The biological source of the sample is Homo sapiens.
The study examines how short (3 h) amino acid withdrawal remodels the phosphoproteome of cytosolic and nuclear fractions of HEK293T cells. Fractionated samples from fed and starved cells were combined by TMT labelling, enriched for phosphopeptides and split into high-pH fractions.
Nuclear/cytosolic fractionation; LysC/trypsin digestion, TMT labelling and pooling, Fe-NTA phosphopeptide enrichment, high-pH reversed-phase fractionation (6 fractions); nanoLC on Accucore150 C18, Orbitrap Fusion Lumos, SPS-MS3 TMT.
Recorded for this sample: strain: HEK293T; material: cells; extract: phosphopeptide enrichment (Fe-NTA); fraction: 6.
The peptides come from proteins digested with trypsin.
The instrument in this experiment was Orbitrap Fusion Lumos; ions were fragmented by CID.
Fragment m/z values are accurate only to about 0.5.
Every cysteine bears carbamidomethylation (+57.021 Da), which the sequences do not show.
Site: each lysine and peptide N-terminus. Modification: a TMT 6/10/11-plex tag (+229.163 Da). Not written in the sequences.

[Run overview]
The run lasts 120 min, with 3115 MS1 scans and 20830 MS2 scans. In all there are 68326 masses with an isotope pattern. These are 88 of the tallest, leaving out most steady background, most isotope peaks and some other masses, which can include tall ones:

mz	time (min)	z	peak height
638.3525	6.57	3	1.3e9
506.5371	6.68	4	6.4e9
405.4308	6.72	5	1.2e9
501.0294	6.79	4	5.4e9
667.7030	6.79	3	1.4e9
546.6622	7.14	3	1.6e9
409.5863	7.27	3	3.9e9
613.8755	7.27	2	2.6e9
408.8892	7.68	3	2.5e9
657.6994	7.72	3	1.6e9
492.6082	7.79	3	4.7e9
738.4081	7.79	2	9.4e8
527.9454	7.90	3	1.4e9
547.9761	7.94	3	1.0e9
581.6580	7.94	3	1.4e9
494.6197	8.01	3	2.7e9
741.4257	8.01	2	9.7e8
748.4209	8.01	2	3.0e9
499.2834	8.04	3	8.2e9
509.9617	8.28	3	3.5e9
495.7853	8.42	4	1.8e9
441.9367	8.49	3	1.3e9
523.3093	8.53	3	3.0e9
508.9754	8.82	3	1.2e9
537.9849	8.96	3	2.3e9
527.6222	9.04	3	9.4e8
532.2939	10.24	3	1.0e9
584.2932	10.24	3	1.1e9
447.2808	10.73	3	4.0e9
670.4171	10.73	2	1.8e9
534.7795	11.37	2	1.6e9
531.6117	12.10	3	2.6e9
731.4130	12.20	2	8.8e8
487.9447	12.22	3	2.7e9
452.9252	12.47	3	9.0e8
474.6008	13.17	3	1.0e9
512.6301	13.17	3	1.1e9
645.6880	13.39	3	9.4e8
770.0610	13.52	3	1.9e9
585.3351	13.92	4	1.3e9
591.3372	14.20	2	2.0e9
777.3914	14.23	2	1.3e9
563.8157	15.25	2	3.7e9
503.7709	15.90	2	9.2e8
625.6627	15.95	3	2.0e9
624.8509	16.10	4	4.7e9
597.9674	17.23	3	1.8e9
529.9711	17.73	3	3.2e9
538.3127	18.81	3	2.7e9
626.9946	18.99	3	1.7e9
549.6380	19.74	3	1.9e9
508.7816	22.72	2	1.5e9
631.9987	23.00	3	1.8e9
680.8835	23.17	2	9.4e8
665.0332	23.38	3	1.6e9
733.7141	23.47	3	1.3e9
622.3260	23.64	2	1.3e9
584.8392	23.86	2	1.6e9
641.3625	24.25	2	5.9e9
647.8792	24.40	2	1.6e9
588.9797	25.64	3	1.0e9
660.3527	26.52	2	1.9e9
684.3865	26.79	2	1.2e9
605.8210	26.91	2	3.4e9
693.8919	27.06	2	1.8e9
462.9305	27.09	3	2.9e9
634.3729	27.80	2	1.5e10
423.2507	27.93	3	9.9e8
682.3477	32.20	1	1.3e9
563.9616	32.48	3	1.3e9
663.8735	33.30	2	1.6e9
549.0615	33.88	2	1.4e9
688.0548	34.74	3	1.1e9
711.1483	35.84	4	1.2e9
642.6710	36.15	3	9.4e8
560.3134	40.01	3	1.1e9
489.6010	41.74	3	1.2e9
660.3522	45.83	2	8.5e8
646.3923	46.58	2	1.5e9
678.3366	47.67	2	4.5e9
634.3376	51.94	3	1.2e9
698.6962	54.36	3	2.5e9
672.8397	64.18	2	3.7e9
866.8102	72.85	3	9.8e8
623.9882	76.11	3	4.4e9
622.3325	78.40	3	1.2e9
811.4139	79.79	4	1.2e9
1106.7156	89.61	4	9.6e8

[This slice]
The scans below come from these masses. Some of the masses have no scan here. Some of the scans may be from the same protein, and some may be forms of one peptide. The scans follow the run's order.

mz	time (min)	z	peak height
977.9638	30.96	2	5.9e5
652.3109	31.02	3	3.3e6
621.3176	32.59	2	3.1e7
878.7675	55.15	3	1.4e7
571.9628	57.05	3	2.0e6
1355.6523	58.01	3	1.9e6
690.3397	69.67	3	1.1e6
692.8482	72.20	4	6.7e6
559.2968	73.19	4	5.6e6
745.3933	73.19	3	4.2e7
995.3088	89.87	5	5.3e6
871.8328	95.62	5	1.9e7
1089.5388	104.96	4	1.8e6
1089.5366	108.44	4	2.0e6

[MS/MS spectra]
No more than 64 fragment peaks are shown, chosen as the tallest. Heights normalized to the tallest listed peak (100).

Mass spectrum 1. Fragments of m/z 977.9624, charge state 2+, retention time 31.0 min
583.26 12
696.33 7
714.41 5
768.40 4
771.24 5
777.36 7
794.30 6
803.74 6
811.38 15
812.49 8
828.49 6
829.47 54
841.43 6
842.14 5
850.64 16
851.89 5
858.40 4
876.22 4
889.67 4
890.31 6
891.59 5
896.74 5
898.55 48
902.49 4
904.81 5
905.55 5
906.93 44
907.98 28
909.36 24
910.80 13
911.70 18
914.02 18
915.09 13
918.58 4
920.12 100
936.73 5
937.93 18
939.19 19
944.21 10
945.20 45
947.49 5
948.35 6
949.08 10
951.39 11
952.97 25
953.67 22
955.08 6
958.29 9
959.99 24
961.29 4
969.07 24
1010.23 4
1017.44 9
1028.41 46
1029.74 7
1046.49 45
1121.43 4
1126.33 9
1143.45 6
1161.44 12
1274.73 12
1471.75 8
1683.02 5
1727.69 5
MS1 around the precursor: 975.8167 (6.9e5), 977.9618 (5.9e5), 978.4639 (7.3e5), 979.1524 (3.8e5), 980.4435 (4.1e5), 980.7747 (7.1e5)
Matches:
1) RNT[Phospho]IDSTSSFSQFR, good
From: CDK5 and ABL1 enzyme substrate 1 (CABLES1, Q8TDN4)
Peak labels:
* 583.26 = b3-H3PO4
* 696.33 = b4-H3PO4
* 768.40 = b12-H3PO4^2+
* 771.24 = y6
* 777.36 = b4-NH3
* 794.30 = b4
* 811.38 = b5-H3PO4
* 812.49 = b5-H3PO4 M+1
* 841.43 = y7-NH3
* 842.14 = b13-H3PO4^2+
* 858.40 = y7
* 898.55 = b6-H3PO4
* 909.36 = b5
* 969.07 = parent-H2O^2+
* 1046.49 = y9
* 1143.45 = y10-H2O
* 1161.44 = y10
* 1274.73 = y11
* 1471.75 = y13-H3PO4
* 1683.02 = b13-H3PO4

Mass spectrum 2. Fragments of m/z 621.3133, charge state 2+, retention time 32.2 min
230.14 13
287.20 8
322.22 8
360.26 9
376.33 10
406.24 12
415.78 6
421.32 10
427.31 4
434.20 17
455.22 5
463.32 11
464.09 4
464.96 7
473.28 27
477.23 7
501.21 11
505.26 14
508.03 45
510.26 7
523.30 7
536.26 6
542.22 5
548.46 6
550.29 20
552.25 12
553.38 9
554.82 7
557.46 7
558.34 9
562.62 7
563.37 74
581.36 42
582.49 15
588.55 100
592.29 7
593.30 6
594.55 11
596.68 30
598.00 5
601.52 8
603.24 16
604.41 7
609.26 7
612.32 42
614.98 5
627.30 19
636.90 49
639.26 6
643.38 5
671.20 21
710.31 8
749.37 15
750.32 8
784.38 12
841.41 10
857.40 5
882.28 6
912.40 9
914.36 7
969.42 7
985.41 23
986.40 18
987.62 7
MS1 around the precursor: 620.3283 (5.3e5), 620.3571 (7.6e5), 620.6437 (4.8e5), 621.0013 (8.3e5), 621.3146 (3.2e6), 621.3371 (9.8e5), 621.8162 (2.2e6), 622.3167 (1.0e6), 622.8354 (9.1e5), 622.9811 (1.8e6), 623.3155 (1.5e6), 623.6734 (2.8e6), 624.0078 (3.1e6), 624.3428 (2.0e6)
Matches:
1) GFAS[Phospho]PLGAGR, firm
From: CDK5 and ABL1 enzyme substrate 1 (CABLES1, Q8TDN4)
Peak labels:
* 287.20 = b1
* 360.26 = y4
* 406.24 = a2
* 434.20 = b2
* 455.22 = y5-H2O
* 473.28 = y5
* 477.23 = a3
* 505.26 = b3
* 612.32 = parent-H2O^2+
* 639.26 = y7-H3PO4
* 671.20 = b5-H3PO4
* 710.31 = y8-H3PO4
* 784.38 = b6-H3PO4
* 841.41 = b7-H3PO4
* 857.40 = y9-H3PO4
* 882.28 = b6
* 912.40 = b8-H3PO4
* 969.42 = b9-H3PO4

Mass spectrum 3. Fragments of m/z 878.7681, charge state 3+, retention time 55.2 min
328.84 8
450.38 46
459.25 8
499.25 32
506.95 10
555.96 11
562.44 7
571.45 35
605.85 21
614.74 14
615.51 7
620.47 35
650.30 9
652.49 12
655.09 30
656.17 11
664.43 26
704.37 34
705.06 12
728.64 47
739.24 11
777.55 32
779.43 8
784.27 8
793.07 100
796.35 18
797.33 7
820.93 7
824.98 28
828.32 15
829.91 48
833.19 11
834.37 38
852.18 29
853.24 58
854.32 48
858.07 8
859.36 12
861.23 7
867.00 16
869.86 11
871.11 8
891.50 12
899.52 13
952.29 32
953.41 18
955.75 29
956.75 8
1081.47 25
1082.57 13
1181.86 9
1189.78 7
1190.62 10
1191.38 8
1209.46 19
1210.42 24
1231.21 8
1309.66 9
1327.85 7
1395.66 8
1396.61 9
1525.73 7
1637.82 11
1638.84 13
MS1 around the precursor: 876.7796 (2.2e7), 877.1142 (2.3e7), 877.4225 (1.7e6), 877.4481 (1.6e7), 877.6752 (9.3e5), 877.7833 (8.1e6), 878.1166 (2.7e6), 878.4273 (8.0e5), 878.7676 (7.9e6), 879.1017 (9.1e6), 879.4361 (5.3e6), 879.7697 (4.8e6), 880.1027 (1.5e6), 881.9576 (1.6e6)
Matches:
1) KS[Phospho]QDLESVQEVGGSYWQR, firm
From: HEAT repeat-containing protein 1 (HEATR1, Q9H583)
Peak labels:
* 328.84 = b2-H3PO4^2+
* 450.38 = b4-H3PO4^2+
* 499.25 = b4^2+
* 506.95 = b5-H3PO4^2+
* 555.96 = b5^2+
* 571.45 = b6-H3PO4^2+
* 614.74 = b7-H3PO4^2+
* 620.47 = b6^2+
* 655.09 = y11^2+
* 664.43 = b8-H3PO4^2+
* 728.64 = b9-H3PO4^2+
* 739.24 = y5
* 777.55 = b9^2+
* 779.43 = y6-NH3
* 784.27 = b3-H3PO4
* 793.07 = b10-H3PO4^2+
* 796.35 = y6
* 797.33 = y6 M+1
* 853.24 = y7
* 871.11 = b12-H3PO4^2+
* 891.50 = b11^2+
* 899.52 = b4-H3PO4 or b13-H3PO4^2+
* 952.29 = y8
* 953.41 = y8 M+1
* 1081.47 = y9
* 1082.57 = y9 M+1
* 1181.86 = b17-H3PO4^2+
* 1209.46 = y10
* 1309.66 = b7-NH3
* 1327.85 = b8-H3PO4
* 1395.66 = y12
* 1637.82 = y14
* 1638.84 = y14 M+1

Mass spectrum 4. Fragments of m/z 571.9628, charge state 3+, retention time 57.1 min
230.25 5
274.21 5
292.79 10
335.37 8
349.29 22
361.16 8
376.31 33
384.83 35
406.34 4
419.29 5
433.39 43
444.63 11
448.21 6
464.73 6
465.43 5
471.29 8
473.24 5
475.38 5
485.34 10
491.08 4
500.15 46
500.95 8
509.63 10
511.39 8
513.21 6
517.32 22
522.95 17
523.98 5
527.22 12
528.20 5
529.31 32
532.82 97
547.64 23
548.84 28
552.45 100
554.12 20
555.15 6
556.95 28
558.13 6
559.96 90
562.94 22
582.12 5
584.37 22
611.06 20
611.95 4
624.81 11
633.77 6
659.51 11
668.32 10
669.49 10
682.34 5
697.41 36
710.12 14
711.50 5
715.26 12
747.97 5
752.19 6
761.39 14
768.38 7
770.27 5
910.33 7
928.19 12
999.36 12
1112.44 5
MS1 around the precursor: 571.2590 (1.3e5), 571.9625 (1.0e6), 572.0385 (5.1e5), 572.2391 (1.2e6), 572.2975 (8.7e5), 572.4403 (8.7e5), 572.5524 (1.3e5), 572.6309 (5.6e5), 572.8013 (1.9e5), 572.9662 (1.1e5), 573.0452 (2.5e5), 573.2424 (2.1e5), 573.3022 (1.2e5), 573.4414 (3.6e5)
Matches: not identified

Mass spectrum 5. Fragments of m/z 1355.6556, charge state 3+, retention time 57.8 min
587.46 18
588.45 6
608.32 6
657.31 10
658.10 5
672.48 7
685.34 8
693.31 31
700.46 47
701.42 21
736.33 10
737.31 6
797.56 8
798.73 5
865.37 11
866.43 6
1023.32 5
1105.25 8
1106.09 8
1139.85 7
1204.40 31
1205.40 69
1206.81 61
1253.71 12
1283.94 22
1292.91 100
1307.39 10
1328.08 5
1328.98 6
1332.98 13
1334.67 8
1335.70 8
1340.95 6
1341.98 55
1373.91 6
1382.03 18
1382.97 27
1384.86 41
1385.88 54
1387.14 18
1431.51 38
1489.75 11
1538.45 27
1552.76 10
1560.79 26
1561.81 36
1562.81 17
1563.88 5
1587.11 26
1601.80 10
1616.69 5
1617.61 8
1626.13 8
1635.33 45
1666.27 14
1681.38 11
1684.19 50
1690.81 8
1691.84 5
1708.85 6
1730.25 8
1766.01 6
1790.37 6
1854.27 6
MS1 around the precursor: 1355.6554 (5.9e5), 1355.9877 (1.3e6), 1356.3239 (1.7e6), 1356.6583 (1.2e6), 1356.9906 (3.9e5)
Matches:
1) KLPPPPPQAPPEEENES[Phospho]EPEEPSGVEGAAFQSR, good
From: Lysine-specific histone demethylase 1A (KDM1A, O60341)
Peak labels:
* 587.46 = b1
* 588.45 = b1 M+1
* 608.32 = y5
* 657.31 = b8^2+
* 672.48 = a2
* 693.31 = b9^2+
* 700.46 = b2
* 701.42 = b2 M+1
* 736.33 = y7
* 737.31 = y7 M+1
* 797.56 = b3
* 798.73 = b3 M+1
* 865.37 = y8
* 866.43 = y8 M+1
* 1105.25 = b16^2+
* 1139.85 = b17-H3PO4^2+
* 1204.40 = b18-H3PO4^2+
* 1205.40 = y12
* 1292.91 = y23^2+ or b19-H2O^2+
* 1334.67 = y13
* 1335.70 = y13 M+1
* 1340.95 = y24^2+
* 1382.03 = b21-H3PO4^2+
* 1384.86 = b9
* 1560.79 = y15
* 1690.81 = y32-H3PO4^2+

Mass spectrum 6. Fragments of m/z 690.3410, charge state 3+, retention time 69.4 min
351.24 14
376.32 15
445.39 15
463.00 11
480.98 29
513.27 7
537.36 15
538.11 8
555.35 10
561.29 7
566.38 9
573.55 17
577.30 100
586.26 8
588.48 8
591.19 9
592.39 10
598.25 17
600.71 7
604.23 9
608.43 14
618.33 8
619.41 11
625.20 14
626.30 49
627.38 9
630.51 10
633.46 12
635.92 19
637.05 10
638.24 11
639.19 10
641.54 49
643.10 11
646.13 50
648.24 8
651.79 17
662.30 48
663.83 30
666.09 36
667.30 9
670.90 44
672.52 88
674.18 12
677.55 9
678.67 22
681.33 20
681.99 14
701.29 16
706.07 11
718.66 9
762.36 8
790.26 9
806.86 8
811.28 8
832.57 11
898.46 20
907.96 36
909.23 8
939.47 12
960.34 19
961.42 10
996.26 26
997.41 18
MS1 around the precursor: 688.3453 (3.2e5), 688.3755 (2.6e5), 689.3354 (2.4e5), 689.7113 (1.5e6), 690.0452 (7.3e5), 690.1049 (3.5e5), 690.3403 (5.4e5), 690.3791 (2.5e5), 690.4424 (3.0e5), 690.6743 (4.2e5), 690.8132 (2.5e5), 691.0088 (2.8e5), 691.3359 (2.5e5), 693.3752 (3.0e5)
Matches: no peptide assigned

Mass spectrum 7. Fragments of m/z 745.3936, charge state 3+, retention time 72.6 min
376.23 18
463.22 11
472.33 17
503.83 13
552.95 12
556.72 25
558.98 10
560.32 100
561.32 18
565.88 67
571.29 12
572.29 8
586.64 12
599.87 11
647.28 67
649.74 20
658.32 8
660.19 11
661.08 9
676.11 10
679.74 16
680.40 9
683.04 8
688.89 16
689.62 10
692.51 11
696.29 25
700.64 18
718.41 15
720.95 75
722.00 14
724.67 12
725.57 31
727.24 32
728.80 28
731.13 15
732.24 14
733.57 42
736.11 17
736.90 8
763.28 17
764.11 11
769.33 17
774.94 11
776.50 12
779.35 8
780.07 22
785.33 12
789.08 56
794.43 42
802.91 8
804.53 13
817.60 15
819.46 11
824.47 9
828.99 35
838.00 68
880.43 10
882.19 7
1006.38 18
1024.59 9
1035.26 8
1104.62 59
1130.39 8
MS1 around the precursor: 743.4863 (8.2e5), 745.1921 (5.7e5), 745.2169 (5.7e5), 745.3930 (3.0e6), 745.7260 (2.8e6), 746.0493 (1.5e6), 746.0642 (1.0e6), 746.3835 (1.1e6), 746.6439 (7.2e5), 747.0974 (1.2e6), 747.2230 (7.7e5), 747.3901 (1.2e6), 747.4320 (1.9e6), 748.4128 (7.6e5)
Matches:
1) ELPSLS[Phospho]PAPDTGLSPSK, good
2) ELPS[Phospho]LSPAPDTGLSPSK, speculative
The peaks do not settle the modification site.
From: Phosphatidylinositol 4-kinase beta (PI4KB, Q9UBF8)
Peak labels (best match):
* 376.23 = y1
* 463.22 = y2
* 472.33 = b2
* 503.83 = b8-H3PO4^2+
* 552.95 = b8^2+
* 560.32 = y3
* 561.32 = y3 M+1
* 565.88 = y9^2+
* 647.28 = y4
* 649.74 = y11^2+ or b10-H2O^2+
* 688.89 = b12-H3PO4^2+
* 733.57 = y12^2+
* 769.33 = b5
* 789.08 = b14-H3PO4^2+
* 794.43 = b13^2+
* 817.60 = y6
* 828.99 = b14-H2O^2+
* 838.00 = b14^2+
* 882.19 = y15^2+
* 1104.62 = b8
* 1130.39 = y9

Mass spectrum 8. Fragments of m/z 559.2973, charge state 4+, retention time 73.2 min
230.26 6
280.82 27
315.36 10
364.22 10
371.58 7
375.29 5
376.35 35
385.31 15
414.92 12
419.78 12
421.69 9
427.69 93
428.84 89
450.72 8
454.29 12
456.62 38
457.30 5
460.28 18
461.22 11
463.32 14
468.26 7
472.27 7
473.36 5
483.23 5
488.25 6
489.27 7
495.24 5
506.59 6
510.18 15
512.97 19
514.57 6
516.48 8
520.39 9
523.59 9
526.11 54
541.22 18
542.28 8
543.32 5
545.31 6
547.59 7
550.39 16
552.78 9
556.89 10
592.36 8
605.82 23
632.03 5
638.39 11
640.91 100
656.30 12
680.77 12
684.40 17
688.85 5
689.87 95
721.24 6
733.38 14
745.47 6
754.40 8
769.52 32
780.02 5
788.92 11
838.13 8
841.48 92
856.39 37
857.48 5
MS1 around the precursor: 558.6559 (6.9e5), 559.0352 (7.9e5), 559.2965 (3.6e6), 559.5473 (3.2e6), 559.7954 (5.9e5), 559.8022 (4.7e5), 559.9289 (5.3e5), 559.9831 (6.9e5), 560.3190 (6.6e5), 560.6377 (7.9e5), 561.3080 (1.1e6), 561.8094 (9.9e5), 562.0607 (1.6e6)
The same neutral mass as scan 7, at another charge. A modification may sit on another residue here, which would move the fragments between the two sites. Recurring here: that scan's b2, b5, b14^2+, y1, y2 and y12^2+.
Matches:
1) ELPSLSPAPDTGLS[Phospho]PSK, good
2) ELPSLSPAPDT[Phospho]GLSPSK, speculative
The peaks do not settle the modification site.
From: Phosphatidylinositol 4-kinase beta (PI4KB, Q9UBF8)
Peak labels (best match):
* 280.82 = y3^2+
* 315.36 = y4-H3PO4^2+
* 364.22 = y4^2+
* 376.35 = y1
* 450.72 = y7-H3PO4^2+
* 454.29 = b2-H2O
* 463.32 = y2
* 472.27 = b2
* 512.97 = b8^2+
* 592.36 = y10-H3PO4^2+
* 605.82 = y9^2+
* 638.39 = b4-H2O
* 640.91 = y11-H3PO4^2+ or y10^2+
* 656.30 = b4
* 684.40 = y12-H3PO4^2+
* 689.87 = y11^2+
* 733.38 = y12^2+
* 745.47 = b13-H2O^2+
* 754.40 = b13^2+
* 769.52 = b5
* 788.92 = b14-H3PO4^2+
* 838.13 = b14^2+
* 856.39 = b6
* 857.48 = b6 M+1

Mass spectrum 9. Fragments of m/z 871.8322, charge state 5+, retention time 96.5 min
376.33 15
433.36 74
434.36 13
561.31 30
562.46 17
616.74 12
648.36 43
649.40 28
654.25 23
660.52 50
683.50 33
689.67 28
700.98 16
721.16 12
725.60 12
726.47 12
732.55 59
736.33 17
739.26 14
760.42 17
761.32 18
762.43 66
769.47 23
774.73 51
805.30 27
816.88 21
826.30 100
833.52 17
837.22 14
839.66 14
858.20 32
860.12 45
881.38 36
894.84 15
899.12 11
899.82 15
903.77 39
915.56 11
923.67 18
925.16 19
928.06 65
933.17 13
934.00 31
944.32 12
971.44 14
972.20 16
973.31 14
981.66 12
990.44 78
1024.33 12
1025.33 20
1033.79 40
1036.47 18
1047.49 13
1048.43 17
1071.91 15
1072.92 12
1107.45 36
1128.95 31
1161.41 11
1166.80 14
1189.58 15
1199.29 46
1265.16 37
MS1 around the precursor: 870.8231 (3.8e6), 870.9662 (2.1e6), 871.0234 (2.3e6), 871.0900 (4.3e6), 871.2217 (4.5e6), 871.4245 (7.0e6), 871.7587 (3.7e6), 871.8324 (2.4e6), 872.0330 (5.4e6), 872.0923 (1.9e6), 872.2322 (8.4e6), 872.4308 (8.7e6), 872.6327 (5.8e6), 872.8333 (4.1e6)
Matches:
1) KFQDLSEGSSISQLSFAEDIS[Phospho]ADEDDQILSQGK, tentative
2) KFQDLSEGSS[Phospho]ISQLSFAEDISADEDDQILSQGK, speculative
3) KFQDLSEGS[Phospho]SISQLSFAEDISADEDDQILSQGK, speculative
4) KFQDLS[Phospho]EGSSISQLSFAEDISADEDDQILSQGK, speculative
The peaks do not settle the modification site.
From: Ribosomal RNA processing protein 1 homolog B (RRP1B, Q14684)
Peak labels (best match):
* 376.33 = y1
* 433.36 = y2
* 434.36 = y2 M+1
* 561.31 = y3
* 648.36 = y4
* 761.32 = y5
* 769.47 = b10^2+
* 826.30 = b11^2+
* 972.20 = y15^2+
* 1033.79 = b15^2+
* 1036.47 = y16^2+
* 1071.91 = y17^2+
* 1107.45 = b16^2+

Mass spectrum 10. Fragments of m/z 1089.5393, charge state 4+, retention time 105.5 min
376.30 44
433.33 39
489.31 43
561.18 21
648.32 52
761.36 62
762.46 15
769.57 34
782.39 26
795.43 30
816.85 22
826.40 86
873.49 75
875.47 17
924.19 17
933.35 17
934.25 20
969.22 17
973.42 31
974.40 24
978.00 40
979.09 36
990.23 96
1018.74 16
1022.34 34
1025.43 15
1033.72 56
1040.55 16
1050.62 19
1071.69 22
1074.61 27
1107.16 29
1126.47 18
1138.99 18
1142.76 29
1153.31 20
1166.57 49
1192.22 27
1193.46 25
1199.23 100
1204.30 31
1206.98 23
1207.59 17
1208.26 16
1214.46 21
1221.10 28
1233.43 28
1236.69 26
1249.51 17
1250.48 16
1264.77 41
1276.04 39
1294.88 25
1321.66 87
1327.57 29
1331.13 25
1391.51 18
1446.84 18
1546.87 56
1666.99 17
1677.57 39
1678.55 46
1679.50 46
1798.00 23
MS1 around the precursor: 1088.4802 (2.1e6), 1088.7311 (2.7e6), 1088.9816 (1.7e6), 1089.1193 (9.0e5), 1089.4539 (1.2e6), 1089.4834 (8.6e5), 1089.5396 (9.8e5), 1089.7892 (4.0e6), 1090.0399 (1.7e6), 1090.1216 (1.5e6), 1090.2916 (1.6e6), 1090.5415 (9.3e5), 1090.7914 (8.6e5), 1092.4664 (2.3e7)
Matches:
1) KFQDLSEGSSISQLSFAEDIS[Phospho]ADEDDQILSQGK, good
From: Ribosomal RNA processing protein 1 homolog B (RRP1B, Q14684)
Peak labels:
* 376.30 = y1
* 433.33 = y2
* 489.31 = b4^2+
* 561.18 = y3
* 648.32 = y4
* 761.36 = y5
* 762.46 = y5 M+1
* 769.57 = b10^2+
* 826.40 = b11^2+
* 990.23 = b14^2+
* 1033.72 = b15^2+
* 1107.16 = b16^2+
* 1142.76 = b17^2+
* 1206.98 = b18^2+
* 1236.69 = y20-H2O^2+
* 1264.77 = b19^2+
* 1321.66 = b20^2+
* 1391.51 = b22-H3PO4^2+
* 1677.57 = b26^2+
* 1798.00 = b28^2+

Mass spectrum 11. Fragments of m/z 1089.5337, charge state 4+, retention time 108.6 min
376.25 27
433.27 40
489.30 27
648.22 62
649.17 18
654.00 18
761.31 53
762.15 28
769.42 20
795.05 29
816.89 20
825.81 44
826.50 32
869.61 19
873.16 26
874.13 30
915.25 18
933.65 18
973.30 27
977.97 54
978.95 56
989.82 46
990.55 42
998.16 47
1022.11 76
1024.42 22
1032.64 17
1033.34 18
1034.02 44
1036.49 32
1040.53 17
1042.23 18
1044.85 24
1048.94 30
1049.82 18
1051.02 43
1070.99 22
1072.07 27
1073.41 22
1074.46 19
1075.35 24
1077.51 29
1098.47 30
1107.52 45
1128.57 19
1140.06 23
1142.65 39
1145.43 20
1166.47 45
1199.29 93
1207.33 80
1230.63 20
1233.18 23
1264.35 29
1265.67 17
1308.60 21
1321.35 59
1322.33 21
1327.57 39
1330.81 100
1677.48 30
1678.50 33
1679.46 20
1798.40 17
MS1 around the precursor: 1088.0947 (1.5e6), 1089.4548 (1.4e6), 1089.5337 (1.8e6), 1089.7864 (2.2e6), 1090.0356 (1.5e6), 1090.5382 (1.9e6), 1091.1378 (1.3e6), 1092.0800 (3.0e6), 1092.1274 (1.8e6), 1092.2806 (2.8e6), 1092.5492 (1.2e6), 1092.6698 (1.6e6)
Same precursor as scan 10, but 3 min later. Recurring here: scan 10's b17^2+, b18^2+, b20^2+, b26^2+, y1, y2, y4 and y5.
Matches:
1) KFQDLSEGSSISQLSFAEDIS[Phospho]ADEDDQILSQGK, good
From: Ribosomal RNA processing protein 1 homolog B (RRP1B, Q14684)
Peak labels:
* 376.25 = y1
* 433.27 = y2
* 489.30 = b4^2+
* 648.22 = y4
* 649.17 = y4 M+1
* 654.00 = b7^2+
* 761.31 = y5
* 762.15 = y5 M+1
* 769.42 = b10^2+
* 825.81 = b11^2+
* 869.61 = b12^2+
* 933.65 = b13^2+
* 989.82 = b14^2+
* 1034.02 = b15^2+
* 1036.49 = y16^2+
* 1072.07 = y17^2+
* 1107.52 = b16^2+
* 1140.06 = y19-H3PO4^2+
* 1142.65 = b17^2+
* 1145.43 = y18^2+
* 1207.33 = b18^2+
* 1321.35 = b20^2+
* 1677.48 = b26^2+

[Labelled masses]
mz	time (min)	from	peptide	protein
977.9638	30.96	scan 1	RNT[Phospho]IDSTSSFSQFR	CABLES1
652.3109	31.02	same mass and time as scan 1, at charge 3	RNT[Phospho]IDSTSSFSQFR	CABLES1
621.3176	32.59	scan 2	GFAS[Phospho]PLGAGR	CABLES1
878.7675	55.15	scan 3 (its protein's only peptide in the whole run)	KS[Phospho]QDLESVQEVGGSYWQR	HEATR1 (rests on one peptide)
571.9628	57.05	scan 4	unlabelled	-
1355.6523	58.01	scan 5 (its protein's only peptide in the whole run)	KLPPPPPQAPPEEENES[Phospho]EPEEPSGVEGAAFQSR	KDM1A (rests on one peptide)
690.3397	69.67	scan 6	unlabelled	-
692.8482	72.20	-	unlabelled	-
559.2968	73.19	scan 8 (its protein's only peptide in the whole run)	ELPSLSPAPDTGLS[Phospho]PSK (site uncertain)	PI4KB (rests on one peptide)
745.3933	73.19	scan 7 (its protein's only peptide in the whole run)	ELPSLS[Phospho]PAPDTGLSPSK (site uncertain)	PI4KB (rests on one peptide)
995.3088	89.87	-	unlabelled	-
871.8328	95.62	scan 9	KFQDLSEGSSISQLSFAEDIS[Phospho]ADEDDQILSQGK (site uncertain)	RRP1B
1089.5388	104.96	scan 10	KFQDLSEGSSISQLSFAEDIS[Phospho]ADEDDQILSQGK	RRP1B
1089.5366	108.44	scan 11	KFQDLSEGSSISQLSFAEDIS[Phospho]ADEDDQILSQGK	RRP1B

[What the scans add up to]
- Scans 1 and 2: 2 peptides of CDK5 and ABL1 enzyme substrate 1 (CABLES1, Q8TDN4). These scans cover residues 165-174 and 413-426 of its 633 residues.